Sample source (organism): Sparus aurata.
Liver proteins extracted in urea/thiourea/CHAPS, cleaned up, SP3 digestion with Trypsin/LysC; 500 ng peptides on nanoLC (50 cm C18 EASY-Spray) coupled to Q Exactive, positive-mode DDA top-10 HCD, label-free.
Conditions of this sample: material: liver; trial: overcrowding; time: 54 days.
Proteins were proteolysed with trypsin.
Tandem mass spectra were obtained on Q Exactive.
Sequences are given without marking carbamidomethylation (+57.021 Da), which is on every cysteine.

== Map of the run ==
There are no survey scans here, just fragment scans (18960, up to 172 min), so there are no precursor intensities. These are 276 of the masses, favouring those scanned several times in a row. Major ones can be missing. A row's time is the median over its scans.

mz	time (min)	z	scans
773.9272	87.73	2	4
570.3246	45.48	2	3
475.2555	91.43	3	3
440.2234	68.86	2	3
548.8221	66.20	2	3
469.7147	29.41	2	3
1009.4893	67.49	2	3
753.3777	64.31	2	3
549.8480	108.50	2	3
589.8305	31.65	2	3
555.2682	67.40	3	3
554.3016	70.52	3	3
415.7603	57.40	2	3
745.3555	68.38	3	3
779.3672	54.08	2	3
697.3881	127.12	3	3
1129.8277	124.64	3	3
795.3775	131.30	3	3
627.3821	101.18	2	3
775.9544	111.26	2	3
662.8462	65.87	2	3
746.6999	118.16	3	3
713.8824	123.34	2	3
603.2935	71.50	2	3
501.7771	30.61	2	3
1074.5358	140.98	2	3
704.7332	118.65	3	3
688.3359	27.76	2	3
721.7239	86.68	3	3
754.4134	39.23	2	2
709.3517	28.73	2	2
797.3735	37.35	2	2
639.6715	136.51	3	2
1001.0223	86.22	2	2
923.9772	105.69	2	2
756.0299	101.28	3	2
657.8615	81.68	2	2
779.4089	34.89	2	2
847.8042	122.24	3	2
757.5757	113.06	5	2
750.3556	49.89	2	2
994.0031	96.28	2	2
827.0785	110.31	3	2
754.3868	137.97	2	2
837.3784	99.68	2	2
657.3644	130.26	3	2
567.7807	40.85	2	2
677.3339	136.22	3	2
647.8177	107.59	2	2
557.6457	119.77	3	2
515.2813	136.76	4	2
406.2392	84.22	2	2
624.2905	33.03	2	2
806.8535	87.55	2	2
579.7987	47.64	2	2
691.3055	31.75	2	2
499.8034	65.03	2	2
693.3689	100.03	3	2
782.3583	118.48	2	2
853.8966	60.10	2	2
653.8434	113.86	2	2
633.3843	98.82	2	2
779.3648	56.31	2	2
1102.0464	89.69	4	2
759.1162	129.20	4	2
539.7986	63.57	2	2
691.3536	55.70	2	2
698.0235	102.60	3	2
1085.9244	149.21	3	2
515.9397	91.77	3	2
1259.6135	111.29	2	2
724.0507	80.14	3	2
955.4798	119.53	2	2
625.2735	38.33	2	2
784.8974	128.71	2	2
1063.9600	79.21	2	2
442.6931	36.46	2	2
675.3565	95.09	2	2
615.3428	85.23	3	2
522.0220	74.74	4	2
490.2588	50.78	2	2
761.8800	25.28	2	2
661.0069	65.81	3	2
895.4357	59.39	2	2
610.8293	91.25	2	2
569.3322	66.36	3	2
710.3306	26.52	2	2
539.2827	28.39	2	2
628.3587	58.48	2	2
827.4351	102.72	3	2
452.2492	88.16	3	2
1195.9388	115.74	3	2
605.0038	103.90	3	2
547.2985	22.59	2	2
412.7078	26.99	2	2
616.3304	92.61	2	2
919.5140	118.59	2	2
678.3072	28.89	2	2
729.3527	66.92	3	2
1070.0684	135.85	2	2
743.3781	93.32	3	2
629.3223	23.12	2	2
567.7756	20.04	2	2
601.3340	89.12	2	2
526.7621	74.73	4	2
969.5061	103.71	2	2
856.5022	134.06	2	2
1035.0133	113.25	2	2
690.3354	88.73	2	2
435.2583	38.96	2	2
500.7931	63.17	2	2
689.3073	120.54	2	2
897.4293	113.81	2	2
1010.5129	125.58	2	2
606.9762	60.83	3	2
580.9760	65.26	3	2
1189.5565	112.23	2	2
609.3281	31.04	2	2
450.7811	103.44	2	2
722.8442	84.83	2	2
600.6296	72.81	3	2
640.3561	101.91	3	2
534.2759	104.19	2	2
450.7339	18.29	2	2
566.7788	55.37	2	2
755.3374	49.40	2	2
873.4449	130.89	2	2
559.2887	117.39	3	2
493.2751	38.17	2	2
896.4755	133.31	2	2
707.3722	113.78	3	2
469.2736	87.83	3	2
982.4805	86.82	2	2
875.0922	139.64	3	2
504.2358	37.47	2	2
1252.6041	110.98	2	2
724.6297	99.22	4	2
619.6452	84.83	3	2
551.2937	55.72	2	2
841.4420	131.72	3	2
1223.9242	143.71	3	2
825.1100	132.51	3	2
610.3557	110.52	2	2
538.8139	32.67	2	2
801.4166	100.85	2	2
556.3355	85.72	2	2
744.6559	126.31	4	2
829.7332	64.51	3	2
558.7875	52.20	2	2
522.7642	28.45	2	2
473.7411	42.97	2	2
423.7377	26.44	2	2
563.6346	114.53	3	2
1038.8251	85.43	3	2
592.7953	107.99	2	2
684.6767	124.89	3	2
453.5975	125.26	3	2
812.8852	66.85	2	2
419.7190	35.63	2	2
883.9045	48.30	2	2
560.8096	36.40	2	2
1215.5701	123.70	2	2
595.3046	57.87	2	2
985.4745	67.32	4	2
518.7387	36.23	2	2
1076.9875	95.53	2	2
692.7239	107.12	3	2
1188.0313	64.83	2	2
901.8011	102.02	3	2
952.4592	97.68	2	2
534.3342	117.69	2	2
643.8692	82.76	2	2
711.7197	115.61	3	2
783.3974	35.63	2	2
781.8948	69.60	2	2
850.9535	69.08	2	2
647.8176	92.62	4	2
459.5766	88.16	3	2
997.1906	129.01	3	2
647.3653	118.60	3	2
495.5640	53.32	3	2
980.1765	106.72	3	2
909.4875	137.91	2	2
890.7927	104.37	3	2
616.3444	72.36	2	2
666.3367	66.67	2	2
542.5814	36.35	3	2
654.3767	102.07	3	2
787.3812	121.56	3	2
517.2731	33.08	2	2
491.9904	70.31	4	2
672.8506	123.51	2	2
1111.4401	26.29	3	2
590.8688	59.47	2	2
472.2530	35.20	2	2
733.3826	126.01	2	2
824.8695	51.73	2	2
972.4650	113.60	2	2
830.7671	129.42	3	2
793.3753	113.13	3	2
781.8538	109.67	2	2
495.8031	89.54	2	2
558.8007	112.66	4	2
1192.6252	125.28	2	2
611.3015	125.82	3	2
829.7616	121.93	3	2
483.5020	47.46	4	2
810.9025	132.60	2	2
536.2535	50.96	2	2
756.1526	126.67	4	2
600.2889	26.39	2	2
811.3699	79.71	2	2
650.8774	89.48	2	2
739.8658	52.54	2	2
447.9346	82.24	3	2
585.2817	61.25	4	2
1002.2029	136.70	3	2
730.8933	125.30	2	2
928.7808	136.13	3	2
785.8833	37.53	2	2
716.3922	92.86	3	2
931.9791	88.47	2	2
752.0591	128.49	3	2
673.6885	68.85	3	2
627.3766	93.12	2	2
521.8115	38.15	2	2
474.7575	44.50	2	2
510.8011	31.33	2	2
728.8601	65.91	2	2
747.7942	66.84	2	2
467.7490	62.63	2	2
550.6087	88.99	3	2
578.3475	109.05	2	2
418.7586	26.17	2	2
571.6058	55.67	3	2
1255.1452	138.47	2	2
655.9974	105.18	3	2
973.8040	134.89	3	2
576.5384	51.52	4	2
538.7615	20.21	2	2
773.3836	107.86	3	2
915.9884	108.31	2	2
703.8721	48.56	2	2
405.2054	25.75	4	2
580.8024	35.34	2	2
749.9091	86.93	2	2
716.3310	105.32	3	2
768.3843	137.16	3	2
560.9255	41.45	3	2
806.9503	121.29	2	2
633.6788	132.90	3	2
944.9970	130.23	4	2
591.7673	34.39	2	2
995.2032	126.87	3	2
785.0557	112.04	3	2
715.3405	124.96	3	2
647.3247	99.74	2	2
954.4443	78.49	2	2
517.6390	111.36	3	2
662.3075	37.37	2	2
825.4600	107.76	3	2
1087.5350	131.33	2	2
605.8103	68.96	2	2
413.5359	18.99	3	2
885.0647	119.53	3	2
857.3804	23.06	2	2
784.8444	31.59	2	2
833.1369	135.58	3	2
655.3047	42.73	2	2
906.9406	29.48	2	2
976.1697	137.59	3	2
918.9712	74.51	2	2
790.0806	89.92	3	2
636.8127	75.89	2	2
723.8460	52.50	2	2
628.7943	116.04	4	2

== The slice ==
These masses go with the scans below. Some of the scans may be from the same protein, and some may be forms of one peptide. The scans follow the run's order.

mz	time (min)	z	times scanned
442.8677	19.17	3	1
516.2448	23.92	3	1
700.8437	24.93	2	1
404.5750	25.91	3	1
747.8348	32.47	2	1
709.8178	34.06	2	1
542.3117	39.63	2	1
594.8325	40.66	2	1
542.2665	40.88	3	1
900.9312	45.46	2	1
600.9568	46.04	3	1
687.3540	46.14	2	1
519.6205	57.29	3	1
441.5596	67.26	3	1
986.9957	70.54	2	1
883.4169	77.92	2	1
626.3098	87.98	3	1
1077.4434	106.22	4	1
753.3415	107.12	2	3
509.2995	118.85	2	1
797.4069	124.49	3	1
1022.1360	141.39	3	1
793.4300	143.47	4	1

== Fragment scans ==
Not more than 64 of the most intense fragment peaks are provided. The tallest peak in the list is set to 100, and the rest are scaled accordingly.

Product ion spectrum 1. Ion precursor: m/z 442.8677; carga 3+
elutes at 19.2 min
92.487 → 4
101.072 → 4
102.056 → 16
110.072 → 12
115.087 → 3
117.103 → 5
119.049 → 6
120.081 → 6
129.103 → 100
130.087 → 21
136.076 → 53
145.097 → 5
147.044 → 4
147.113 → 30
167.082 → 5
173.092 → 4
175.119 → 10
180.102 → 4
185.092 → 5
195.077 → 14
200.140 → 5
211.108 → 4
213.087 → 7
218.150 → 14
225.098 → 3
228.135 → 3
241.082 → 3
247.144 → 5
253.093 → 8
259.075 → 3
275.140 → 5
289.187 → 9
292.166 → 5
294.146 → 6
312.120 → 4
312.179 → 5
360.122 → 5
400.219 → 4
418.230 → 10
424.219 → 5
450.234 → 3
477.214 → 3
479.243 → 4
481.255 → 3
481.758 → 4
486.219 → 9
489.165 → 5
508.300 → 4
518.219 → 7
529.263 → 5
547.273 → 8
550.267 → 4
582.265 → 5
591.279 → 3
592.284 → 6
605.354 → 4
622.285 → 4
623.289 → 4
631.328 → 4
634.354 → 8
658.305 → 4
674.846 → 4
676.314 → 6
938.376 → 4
Best hit: YKPDM[Oxidation]EEEAAK - 99%
Protein: Proteasome subunit beta (PSMB7, A0A671XMX3)
Ions assigned: E immonium at 102.06, y_1-18 at 129.10, y_1-17 at 130.09, Y immonium at 136.08, y_3^2 at 145.10, y_1 at 147.11, y_2-18 at 200.14, y_2 at 218.15, b_2-17 at 275.14, y_3 at 289.19, b_2 at 292.17, PDM[Oxidation] internal at 360.12, y_4-18 at 400.22, y_4 at 418.23, y_9-64^2 at 486.22, PDM[Oxidation]E internal at 489.17, y_9^2 at 518.22, y_5-18 at 529.26, y_5 at 547.27, y_10-64^2 at 550.27, y_10^2 at 582.27, y_6-18 at 658.31, y_6 at 676.31, y_8 at 938.38

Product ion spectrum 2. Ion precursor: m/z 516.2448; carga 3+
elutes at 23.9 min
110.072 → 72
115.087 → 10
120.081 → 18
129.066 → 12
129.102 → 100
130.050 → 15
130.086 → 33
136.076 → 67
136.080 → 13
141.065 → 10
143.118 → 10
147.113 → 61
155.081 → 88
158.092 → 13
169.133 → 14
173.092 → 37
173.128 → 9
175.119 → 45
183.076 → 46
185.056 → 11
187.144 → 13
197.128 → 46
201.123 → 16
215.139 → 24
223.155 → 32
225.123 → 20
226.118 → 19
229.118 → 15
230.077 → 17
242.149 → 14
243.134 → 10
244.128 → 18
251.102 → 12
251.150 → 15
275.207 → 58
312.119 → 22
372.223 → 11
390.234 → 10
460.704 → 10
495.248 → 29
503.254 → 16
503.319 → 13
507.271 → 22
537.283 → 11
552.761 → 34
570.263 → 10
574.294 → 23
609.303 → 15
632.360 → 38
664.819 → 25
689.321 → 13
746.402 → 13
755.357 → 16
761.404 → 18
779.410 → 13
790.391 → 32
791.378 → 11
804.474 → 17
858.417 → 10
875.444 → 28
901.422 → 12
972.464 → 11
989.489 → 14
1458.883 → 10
Best hit: EAELDNNEELDKK - 99%
Protein: Lissencephaly-1 homolog (pafah1b1, A0A671X6F5)
Ions assigned: y_1-18 at 129.10, y_1-17 at 130.09, y_1 at 147.11, a_2 at 173.09, b_2-18 at 183.08, y_2 at 275.21, b_3-18 at 312.12, y_3-18 at 372.22, y_3 at 390.23, y_8^2 at 495.25, y_4 at 503.32, y_9^2 at 552.76, y_10^2 at 609.30, y_5 at 632.36, y_11-18^2 at 664.82, y_6 at 761.40, y_7-17 at 858.42, y_7 at 875.44, y_8-17 at 972.46, y_8 at 989.49

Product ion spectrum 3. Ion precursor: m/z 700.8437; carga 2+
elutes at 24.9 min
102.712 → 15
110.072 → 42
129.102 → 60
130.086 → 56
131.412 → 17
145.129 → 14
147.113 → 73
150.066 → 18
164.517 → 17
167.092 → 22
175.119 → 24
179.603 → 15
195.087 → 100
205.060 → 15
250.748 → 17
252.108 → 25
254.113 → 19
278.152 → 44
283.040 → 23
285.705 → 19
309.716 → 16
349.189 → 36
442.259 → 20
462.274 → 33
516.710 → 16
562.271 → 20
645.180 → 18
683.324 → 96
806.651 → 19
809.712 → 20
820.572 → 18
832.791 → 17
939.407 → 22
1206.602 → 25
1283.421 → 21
Best hit: GHGSKEDIDIAMK - 99%
Protein: 3-hydroxyacyl-CoA dehydrogenase (HADH, A0A671WSK9)
Ions assigned: H immonium at 110.07, y_1-18 at 129.10, y_1-17 at 130.09, y_1 at 147.11, a_2 at 167.09, b_2 at 195.09, b_3 at 252.11, y_2 at 278.15, y_3 at 349.19, y_4 at 462.27, b_11^2 at 562.27, b_9 at 939.41, y_11 at 1206.60

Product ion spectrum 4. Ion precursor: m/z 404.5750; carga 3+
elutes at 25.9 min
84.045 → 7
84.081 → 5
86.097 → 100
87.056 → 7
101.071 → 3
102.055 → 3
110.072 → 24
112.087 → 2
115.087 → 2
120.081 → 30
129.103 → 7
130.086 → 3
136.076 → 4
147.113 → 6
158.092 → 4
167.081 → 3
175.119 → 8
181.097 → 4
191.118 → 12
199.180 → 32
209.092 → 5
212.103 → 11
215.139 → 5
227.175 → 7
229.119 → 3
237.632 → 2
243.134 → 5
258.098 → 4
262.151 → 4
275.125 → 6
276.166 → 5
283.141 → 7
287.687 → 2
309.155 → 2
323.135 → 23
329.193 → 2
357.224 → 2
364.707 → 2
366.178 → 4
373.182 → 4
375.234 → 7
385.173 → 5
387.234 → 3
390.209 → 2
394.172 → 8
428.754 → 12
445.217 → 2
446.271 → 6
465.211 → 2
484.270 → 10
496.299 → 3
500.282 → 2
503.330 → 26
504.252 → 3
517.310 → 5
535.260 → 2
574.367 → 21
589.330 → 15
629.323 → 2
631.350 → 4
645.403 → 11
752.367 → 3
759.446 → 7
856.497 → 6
Best hit: LIEPNAAVTRK - 99%
Protein: 4-hydroxy-2-oxoglutarate aldolase, mitochondrial (HOGA1, A0A671WT36)
Ions assigned: E-18 immonium at 84.05, K-17 immonium at 84.08, L/I immonium at 86.10, N immonium at 87.06, E immonium at 102.06, R-17 immonium at 112.09, y_1-18 at 129.10, y_1-17 at 130.09, y_1 at 147.11, a_2 at 199.18, PN internal at 212.10, IE-28 internal at 215.14, b_2 at 227.18, IE internal at 243.13, PNA internal at 283.14, y_5^2 at 287.69, VTR internal at 357.22, y_3-17 at 387.23, y_8^2 at 428.75, y_9-18^2 at 484.27, y_4 at 503.33, y_5 at 574.37, y_6 at 645.40, y_7 at 759.45, y_8 at 856.50

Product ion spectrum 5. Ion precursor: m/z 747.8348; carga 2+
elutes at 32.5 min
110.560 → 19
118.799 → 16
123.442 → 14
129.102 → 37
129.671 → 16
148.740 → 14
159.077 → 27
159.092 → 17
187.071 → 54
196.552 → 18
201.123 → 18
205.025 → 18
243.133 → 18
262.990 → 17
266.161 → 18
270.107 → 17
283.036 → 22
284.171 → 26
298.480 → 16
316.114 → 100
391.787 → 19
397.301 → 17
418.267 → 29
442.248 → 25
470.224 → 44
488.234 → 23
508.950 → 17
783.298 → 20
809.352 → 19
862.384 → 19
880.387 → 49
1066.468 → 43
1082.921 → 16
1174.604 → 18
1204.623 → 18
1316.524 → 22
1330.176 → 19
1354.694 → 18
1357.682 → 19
Best hit: DAELWASAHDDHK - 99%
Protein: Saxitoxin and tetrodotoxin-binding protein 1-like (LOC115577674, A0A671UWA6)
Ions assigned: y_1-18 at 129.10, a_2 at 159.08, W immonium at 159.09, b_2 at 187.07, y_2-18 at 266.16, y_2 at 284.17, b_3 at 316.11, y_7 at 809.35, y_8-18 at 862.38, y_8 at 880.39, y_9 at 1066.47

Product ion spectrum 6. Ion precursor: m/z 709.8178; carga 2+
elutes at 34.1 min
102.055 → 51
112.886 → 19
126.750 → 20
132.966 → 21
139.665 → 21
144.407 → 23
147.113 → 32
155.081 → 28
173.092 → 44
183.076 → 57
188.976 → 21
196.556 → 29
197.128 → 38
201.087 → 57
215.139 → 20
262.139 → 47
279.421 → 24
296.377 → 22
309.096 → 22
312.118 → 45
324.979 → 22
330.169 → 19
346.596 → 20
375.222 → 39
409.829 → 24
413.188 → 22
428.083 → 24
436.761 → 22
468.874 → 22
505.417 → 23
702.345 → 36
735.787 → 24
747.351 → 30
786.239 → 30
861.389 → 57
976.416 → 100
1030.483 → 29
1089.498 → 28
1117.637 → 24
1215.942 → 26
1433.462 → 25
Compared with scan 2, the neutral mass is about 128.09 Da lighter. Shared peaks include that scan's y_1. Moved by the same mass: that scan's y_3 to 262.14 (y_2 here), y_4 to 375.22 (y_3 here), y_7 to 747.35 (y_6 here), y_8 to 861.39 (y_7 here).
Best hit: EAELDNNEELDK - 99%
Protein: Lissencephaly-1 homolog (pafah1b1, A0A671X6F5)
Ions assigned: a_1 at 102.06, y_1 at 147.11, a_2 at 173.09, b_2-18 at 183.08, b_2 at 201.09, y_2 at 262.14, b_3-18 at 312.12, y_3 at 375.22, y_6 at 747.35, y_7 at 861.39, y_8 at 976.42, y_9 at 1089.50

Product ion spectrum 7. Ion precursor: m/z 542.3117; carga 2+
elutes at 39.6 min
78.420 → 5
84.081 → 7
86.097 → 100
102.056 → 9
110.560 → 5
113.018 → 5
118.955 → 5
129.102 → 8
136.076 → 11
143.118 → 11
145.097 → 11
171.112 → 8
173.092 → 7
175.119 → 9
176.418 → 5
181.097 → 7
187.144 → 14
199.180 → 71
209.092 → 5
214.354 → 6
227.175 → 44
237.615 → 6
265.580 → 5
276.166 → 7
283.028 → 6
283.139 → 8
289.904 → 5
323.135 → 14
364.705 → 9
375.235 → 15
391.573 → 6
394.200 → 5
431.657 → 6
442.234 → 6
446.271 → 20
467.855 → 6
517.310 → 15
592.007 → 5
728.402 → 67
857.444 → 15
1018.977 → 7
Compared with scan 4, the neutral mass is about 128.09 Da lighter. Shared peaks include that scan's b_2. Moved by the same mass, divided by the ion's charge: scan 4's y_4 to 375.24 (y_3 here), y_5 to 446.27 (y_4 here), y_6 to 517.31 (y_5 here), y_8 to 728.40 (y_7 here), y_8^2 to 364.71 (y_7^2 here).
Best hit: LIEPNAAVTR - 99%
Protein: 4-hydroxy-2-oxoglutarate aldolase, mitochondrial (HOGA1, A0A671WT36)
Ions assigned: L/I immonium at 86.10, E immonium at 102.06, AV-28 internal at 143.12, AV internal at 171.11, y_1 at 175.12, a_2 at 199.18, b_2 at 227.18, y_2 at 276.17, PNA internal at 283.14, y_7^2 at 364.71, y_3 at 375.24, y_4 at 446.27, y_5 at 517.31, y_7 at 728.40, y_8 at 857.44

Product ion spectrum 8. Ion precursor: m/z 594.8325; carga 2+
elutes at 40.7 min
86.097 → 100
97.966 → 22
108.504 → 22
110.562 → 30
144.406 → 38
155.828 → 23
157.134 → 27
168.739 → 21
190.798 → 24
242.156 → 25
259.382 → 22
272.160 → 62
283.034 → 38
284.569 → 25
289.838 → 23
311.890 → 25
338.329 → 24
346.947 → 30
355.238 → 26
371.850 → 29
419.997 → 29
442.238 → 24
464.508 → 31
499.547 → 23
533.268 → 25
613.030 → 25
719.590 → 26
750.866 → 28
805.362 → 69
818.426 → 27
Best hit: TGLVITAGGGGASK - 60%
Protein: Prolactin regulatory element binding (PREB, A0A671TTE9), if the peptide is right
Ions assigned: L/I immonium at 86.10, b_3 at 272.16, y_7 at 533.27, y_10 at 818.43

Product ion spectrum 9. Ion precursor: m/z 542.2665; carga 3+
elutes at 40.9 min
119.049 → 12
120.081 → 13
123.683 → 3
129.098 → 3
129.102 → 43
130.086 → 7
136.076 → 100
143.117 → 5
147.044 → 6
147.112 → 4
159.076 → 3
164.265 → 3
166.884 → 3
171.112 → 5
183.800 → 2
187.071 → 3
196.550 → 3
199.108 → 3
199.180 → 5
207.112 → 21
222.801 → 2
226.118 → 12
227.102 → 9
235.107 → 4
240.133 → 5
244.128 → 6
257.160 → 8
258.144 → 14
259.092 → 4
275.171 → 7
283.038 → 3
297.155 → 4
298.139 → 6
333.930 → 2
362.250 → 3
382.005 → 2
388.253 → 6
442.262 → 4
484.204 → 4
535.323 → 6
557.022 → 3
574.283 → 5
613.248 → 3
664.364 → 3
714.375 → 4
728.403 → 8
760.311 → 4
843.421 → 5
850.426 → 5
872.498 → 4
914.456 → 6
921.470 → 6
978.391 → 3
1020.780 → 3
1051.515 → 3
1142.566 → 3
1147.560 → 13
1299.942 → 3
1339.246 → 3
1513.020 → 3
Best hit: YADKPEAGEEFIQK - 99%
Protein: 3-hydroxyacyl-CoA dehydrogenase (HADH, A0A671WSK9)
Ions assigned: F immonium at 120.08, y_1-18 at 129.10, y_1-17 at 130.09, Y immonium at 136.08, y_1 at 147.11, AD-28 internal at 159.08, AD internal at 187.07, PE-28 internal at 199.11, a_2 at 207.11, PE internal at 227.10, b_2 at 235.11, DK internal at 244.13, y_2-18 at 257.16, y_2-17 at 258.14, EE internal at 259.09, y_2 at 275.17, PEA internal at 298.14, y_3 at 388.25, PEAGE internal at 484.20, y_4 at 535.32, y_10^2 at 574.28, PEAGEE internal at 613.25, y_5 at 664.36, y_7 at 850.43, y_8 at 921.47, y_10 at 1147.56

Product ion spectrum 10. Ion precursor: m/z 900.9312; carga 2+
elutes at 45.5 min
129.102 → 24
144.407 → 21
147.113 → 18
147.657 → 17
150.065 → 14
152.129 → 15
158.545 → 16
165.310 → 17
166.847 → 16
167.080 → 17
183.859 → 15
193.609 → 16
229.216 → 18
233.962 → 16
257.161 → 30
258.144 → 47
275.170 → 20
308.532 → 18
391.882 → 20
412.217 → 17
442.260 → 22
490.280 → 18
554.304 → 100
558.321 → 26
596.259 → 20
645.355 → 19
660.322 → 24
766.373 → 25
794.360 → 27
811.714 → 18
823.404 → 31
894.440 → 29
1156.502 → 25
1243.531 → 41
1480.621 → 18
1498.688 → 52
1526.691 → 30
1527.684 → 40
Best hit: FAGPYDRGEYSPSVQK - 90%
Protein: Uricase (uox, A0A671YRD6)
Ions assigned: y_1-18 at 129.10, y_1 at 147.11, y_2-18 at 257.16, y_2-17 at 258.14, y_2 at 275.17, PSVQ internal at 412.22, y_5 at 558.32, y_6 at 645.36, b_10 at 1156.50, b_11 at 1243.53, a_14 at 1498.69, b_14 at 1526.69, b_14+i at 1527.68

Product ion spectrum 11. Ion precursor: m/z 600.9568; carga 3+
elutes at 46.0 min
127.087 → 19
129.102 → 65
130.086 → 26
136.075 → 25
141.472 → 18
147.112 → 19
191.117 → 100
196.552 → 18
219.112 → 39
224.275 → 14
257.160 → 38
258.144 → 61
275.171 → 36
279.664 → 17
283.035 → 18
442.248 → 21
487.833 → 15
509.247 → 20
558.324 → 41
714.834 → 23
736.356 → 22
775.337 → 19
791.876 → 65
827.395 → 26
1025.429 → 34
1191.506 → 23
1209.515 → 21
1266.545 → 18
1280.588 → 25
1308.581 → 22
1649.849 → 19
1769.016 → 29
Same neutral mass as scan 10, at another charge. Recurring here: scan 10's y_1, y_2 and y_5.
Best hit: FAGPYDRGEYSPSVQK - 90%
Protein: Uricase (uox, A0A671YRD6)
Ions assigned: y_1-18 at 129.10, y_1-17 at 130.09, Y immonium at 136.08, y_1 at 147.11, a_2 at 191.12, b_2 at 219.11, y_2-18 at 257.16, y_2-17 at 258.14, y_2 at 275.17, y_5^2 at 279.66, y_13^3 at 509.25, y_5 at 558.32, y_12^2 at 714.83, y_14^2 at 791.88, y_15^2 at 827.40

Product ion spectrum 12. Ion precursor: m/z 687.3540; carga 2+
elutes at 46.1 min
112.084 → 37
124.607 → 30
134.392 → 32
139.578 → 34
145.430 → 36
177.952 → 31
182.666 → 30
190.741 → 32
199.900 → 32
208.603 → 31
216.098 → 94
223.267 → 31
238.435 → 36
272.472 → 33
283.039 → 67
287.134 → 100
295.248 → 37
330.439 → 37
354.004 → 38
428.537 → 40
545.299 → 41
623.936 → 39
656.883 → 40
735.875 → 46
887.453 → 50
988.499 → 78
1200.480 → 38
Best hit: SQAVTQDVLEQR - 90%
Protein: Collagen type VI alpha 1 chain (COL6A1, A0A671YMN1)
Ions assigned: b_2 at 216.10, b_3 at 287.13, y_4 at 545.30, y_7 at 887.45, y_8 at 988.50

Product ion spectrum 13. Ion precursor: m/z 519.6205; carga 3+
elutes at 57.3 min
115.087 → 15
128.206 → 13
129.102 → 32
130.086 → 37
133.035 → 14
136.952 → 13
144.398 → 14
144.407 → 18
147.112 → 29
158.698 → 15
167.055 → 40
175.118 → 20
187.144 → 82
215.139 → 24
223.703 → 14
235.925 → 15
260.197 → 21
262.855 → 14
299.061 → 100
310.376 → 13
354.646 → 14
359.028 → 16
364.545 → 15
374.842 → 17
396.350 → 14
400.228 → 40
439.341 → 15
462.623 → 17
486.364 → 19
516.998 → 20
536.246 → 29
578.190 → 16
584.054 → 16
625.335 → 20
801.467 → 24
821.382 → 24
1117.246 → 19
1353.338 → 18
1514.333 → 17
Best hit: RKDPQMAEDLLLK - 99%
Protein: Zgc:162396 (zgc:162396, A0A671VYS5)
Ions assigned: y_1-18 at 129.10, y_1-17 at 130.09, y_1 at 147.11, y_3^2 at 187.14, y_2 at 260.20, b_3 at 400.23, y_4 at 486.36, b_9^2 at 536.25, b_5 at 625.34, y_7 at 801.47

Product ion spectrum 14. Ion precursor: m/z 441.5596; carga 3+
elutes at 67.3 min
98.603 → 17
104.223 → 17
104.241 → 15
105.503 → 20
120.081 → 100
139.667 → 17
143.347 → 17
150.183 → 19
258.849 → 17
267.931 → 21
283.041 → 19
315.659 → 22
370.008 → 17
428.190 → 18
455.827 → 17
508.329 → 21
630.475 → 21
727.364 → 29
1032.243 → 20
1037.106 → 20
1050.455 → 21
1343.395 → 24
Best hit: FFTTVPHNFGR - 60%
Protein: Poly [ADP-ribose] polymerase (PARP3, A0A671UE98), if the peptide is right
Ions assigned: F immonium at 120.08, y_5^2 at 315.66, y_6 at 727.36

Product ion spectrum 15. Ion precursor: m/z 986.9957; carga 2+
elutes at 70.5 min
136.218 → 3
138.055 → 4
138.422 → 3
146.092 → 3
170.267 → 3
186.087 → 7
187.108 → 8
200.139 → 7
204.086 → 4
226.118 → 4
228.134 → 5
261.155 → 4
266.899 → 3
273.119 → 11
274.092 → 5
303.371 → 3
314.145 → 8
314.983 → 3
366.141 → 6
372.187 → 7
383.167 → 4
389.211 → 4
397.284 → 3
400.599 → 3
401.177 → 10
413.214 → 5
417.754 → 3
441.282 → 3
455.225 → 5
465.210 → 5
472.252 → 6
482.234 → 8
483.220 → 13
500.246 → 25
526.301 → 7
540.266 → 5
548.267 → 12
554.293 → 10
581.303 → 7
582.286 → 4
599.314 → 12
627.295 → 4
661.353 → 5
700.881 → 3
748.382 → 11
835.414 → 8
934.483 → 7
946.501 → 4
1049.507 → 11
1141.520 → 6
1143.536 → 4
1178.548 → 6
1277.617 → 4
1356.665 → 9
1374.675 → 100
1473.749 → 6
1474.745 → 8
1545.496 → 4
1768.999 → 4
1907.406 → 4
Best hit: VSGQQVPVEDVSSLSDQAK - 99%
Protein: EKC/KEOPS complex subunit TPRKB (tprkb, A0A671YSS6)
Ions assigned: GQ internal at 186.09, b_2 at 187.11, y_2-18 at 200.14, b_3-18 at 226.12, QV internal at 228.13, SGQ internal at 273.12, GQQ internal at 314.15, b_4 at 372.19, SGQQ internal at 401.18, GQQV internal at 413.21, a_5 at 472.25, b_5-18 at 482.23, b_5-17 at 483.22, b_5 at 500.25, PVEDV internal at 540.27, y_5 at 548.27, b_6-18 at 581.30, b_6-17 at 582.29, b_6 at 599.31, PVEDVS internal at 627.30, y_6 at 661.35, y_7 at 748.38, y_8 at 835.41, y_9 at 934.48, y_10 at 1049.51, y_11 at 1178.55, y_12 at 1277.62, y_13-18 at 1356.67, y_13 at 1374.68, y_14 at 1473.75, y_14+i at 1474.75

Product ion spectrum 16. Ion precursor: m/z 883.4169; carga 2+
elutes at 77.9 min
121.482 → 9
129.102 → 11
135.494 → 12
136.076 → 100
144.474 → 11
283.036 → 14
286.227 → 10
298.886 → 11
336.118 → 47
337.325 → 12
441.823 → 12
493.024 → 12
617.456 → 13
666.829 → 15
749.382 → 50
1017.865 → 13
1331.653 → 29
Best hit: DGYVPQEEVPVYENK - 60%
Protein: PYM homolog 1, exon junction complex associated factor (PYM1, A0A671U422), if the peptide is right
Ions assigned: y_1-18 at 129.10, Y immonium at 136.08, b_3 at 336.12, y_6 at 749.38, y_11 at 1331.65

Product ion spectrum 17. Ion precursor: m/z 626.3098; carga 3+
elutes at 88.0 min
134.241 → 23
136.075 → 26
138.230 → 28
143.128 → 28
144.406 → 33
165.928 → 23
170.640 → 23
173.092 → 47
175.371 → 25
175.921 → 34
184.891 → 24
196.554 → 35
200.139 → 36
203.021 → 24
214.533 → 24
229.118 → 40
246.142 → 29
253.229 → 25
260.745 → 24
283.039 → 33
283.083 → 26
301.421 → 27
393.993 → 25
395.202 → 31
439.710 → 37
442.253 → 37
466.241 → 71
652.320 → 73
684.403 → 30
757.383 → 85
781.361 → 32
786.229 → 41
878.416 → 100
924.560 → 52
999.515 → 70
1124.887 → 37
Best hit: GETARLEIEPEWAYGR - 90%
Protein: peptidylprolyl isomerase (FKBP3, A0A671YNT9)
Ions assigned: Y immonium at 136.08, y_3 at 395.20, y_7^2 at 439.71, y_4 at 466.24, y_5 at 652.32, b_7 at 757.38, y_6 at 781.36, y_7 at 878.42, b_9 at 999.52

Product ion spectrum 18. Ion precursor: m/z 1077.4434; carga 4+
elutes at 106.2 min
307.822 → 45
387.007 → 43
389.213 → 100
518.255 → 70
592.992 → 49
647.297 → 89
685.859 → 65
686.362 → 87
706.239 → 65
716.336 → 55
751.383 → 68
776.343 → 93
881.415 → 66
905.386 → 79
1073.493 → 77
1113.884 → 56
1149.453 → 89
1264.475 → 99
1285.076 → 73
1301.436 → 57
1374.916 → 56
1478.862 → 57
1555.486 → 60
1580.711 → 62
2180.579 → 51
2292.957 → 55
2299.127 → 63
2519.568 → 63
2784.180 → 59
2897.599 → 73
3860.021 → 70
Best hit: unassigned

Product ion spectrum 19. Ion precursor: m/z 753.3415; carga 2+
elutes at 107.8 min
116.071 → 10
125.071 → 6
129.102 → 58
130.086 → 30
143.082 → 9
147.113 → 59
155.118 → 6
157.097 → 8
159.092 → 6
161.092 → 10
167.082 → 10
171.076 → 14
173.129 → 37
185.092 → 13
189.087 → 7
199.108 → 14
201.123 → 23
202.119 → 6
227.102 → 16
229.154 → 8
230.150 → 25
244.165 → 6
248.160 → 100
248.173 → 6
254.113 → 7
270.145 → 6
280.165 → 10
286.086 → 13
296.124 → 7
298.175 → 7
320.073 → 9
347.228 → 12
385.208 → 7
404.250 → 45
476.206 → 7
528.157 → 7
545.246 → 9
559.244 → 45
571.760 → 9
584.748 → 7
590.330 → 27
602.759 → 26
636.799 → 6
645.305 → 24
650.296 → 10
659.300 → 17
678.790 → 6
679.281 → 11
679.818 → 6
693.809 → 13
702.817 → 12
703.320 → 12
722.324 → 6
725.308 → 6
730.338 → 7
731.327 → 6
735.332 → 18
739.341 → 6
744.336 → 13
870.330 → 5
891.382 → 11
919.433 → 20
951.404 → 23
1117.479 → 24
Best hit: no peptide assigned

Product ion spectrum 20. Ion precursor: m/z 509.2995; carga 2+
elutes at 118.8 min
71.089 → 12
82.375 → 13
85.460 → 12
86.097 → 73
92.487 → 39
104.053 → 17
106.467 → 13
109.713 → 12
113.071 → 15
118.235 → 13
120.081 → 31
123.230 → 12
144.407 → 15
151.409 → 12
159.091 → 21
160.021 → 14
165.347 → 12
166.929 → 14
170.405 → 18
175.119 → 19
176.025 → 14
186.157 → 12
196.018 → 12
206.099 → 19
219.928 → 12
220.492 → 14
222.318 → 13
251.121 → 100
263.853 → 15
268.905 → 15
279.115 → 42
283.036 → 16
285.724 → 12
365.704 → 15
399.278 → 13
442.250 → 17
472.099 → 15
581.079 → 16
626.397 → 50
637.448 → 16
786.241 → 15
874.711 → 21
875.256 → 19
Best hit: MFLPLLQR - 90%
Protein: Zgc:158868 (zgc:158868, A0A671Y4L5)
Ions assigned: L/I immonium at 86.10, M immonium at 104.05, F immonium at 120.08, y_1 at 175.12, a_2 at 251.12, b_2 at 279.12, y_5 at 626.40

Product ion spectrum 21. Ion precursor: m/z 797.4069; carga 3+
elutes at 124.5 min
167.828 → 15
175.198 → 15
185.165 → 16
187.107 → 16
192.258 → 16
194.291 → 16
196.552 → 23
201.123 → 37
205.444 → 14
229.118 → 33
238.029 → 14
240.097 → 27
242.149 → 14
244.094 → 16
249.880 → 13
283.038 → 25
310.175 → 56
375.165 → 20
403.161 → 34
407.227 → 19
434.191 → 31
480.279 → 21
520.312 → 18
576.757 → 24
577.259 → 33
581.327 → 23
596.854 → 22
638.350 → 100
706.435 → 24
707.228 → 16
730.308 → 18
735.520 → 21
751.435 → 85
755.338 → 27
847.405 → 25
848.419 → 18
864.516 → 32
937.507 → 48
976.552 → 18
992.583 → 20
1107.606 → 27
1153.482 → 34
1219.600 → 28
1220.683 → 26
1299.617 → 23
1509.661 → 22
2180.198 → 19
Best hit: QQYAQEHGLDLDQLLGTGLYK - 90%
Protein: Phosphomevalonate kinase (PMVK, A0A671UV34)
Ions assigned: LD-28 internal at 201.12, LD internal at 229.12, b_2-17 at 240.10, QL internal at 242.15, DQ internal at 244.09, y_2 at 310.18, b_3-17 at 403.16, b_7-18^2 at 434.19, y_4 at 480.28, b_10-18^2 at 576.76, b_10-18^2+i at 577.26, y_5 at 581.33, y_6 at 638.35, b_6-18 at 730.31, y_7 at 751.44, b_13-17^2 at 755.34, y_8 at 864.52, y_9 at 992.58, y_10 at 1107.61, b_10-17 at 1153.48, y_11 at 1220.68, b_13-17 at 1509.66

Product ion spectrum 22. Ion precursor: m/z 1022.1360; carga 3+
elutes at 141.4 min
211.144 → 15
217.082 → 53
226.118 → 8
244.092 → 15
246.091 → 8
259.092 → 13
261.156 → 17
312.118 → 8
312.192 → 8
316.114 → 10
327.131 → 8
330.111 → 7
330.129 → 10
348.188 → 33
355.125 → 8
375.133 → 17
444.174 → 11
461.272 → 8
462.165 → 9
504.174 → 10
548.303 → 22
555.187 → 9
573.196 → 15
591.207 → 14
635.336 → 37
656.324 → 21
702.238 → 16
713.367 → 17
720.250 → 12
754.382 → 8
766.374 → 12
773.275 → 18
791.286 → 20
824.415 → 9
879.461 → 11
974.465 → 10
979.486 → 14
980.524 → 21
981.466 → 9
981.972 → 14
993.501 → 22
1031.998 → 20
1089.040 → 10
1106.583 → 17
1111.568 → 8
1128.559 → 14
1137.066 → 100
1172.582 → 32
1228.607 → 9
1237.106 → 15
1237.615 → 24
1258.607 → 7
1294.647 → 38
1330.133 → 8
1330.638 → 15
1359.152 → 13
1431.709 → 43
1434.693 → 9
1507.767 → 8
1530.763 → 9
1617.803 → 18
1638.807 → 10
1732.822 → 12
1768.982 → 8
Best hit: TDMGGEEAPLTTQDSVHGMLNLMSSLSNK as its M+1 isotope - 90%
Protein: Zgc:158868 (zgc:158868, A0A671Y4L5)
Ions assigned: PL internal at 211.14, b_2 at 217.08, QD internal at 244.09, MGG internal at 246.09, EE internal at 259.09, y_2 at 261.16, EEA-18 internal at 312.12, PLT internal at 312.19, GEE internal at 316.11, b_3-18 at 330.11, EEA internal at 330.13, y_3 at 348.19, MGGE internal at 375.13, y_4 at 461.27, b_5 at 462.17, y_5 at 548.30, b_6-18 at 573.20, b_6 at 591.21, y_6 at 635.34, PLTTQD internal at 656.32, b_7-18 at 702.24, b_7 at 720.25, y_7 at 766.37, b_8-18 at 773.28, b_8 at 791.29, y_8 at 879.46, y_18^2 at 981.47, y_18^2+i at 981.97, y_9 at 993.50, y_19^2 at 1032.00, y_10 at 1106.58, y_21-17^2 at 1128.56, y_21^2 at 1137.07, y_22^2 at 1172.58, y_23^2 at 1237.11, y_23^2+i at 1237.62, y_12 at 1294.65, y_25^2 at 1330.13, y_25^2+i at 1330.64, y_13 at 1431.71, y_14 at 1530.76, y_15 at 1617.80, y_16 at 1732.82

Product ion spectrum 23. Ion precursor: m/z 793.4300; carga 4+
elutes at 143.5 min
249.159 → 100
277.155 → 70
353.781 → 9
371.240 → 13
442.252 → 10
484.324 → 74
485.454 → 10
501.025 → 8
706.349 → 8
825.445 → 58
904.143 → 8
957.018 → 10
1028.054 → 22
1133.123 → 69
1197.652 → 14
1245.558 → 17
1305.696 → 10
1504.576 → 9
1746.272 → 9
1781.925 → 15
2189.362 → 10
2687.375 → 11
Best hit: YLIATSEQPIAAFLRDEWLKPEDLPVR - 90%
Protein: Serine--tRNA ligase, cytoplasmic (SARS1, A0A671UBC4)
Ions assigned: a_2 at 249.16, b_2 at 277.16, y_3 at 371.24, y_4 at 484.32, y_7 at 825.45, y_23^3 at 904.14, y_15^2 at 957.02, y_17^2 at 1028.05, y_19^2 at 1133.12, b_23 at 2687.38

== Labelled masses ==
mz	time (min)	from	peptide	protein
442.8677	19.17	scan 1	YKPDM[Oxidation]EEEAAK	PSMB7
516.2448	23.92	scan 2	EAELDNNEELDKK	pafah1b1
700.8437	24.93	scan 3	GHGSKEDIDIAMK	HADH
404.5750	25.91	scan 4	LIEPNAAVTRK	HOGA1
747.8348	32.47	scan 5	DAELWASAHDDHK	Saxitoxin and tetrodotoxin-binding protein 1-like (A0A671UWA6)
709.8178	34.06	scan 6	EAELDNNEELDK	pafah1b1
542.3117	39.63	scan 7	LIEPNAAVTR	HOGA1
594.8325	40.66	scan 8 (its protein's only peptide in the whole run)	TGLVITAGGGGASK (uncertain)	PREB, if the peptide is right (rests on one peptide)
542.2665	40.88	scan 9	YADKPEAGEEFIQK	HADH
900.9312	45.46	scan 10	FAGPYDRGEYSPSVQK	uox
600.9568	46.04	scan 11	FAGPYDRGEYSPSVQK	uox
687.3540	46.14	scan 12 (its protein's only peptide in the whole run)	SQAVTQDVLEQR	COL6A1 (rests on one peptide)
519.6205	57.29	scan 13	RKDPQMAEDLLLK	Zgc:162396 (A0A671VYS5)
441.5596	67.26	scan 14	FFTTVPHNFGR (uncertain)	PARP3, if the peptide is right
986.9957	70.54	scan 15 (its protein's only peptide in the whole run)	VSGQQVPVEDVSSLSDQAK	tprkb (rests on one peptide)
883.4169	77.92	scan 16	DGYVPQEEVPVYENK (uncertain)	PYM1, if the peptide is right
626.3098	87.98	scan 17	GETARLEIEPEWAYGR	FKBP3
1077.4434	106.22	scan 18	unassigned	-
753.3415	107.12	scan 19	unassigned	-
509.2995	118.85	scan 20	MFLPLLQR	Zgc:158868 (A0A671Y4L5)
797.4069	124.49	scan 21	QQYAQEHGLDLDQLLGTGLYK	PMVK
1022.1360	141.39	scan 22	TDMGGEEAPLTTQDSVHGMLNLMSSLSNK as its M+1 isotope	Zgc:158868 (A0A671Y4L5)
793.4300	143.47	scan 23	YLIATSEQPIAAFLRDEWLKPEDLPVR	SARS1

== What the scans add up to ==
- Scans 2 and 6: 2 peptides of Lissencephaly-1 homolog (pafah1b1, A0A671X6F5). These scans cover residues 34-46 of its 410 residues.
- Scans 3 and 9: 2 peptides of 3-hydroxyacyl-CoA dehydrogenase (HADH, A0A671WSK9). These scans cover residues 77-90 and 232-244 of its 313 residues.
- Scans 4 and 7: 2 peptides of 4-hydroxy-2-oxoglutarate aldolase, mitochondrial (HOGA1, A0A671WT36). These scans cover residues 273-283 of its 328 residues.
- Scans 20 and 22: 2 peptides of Zgc:158868 (zgc:158868, A0A671Y4L5). These scans cover residues 131-138 and 220-248 of its 263 residues.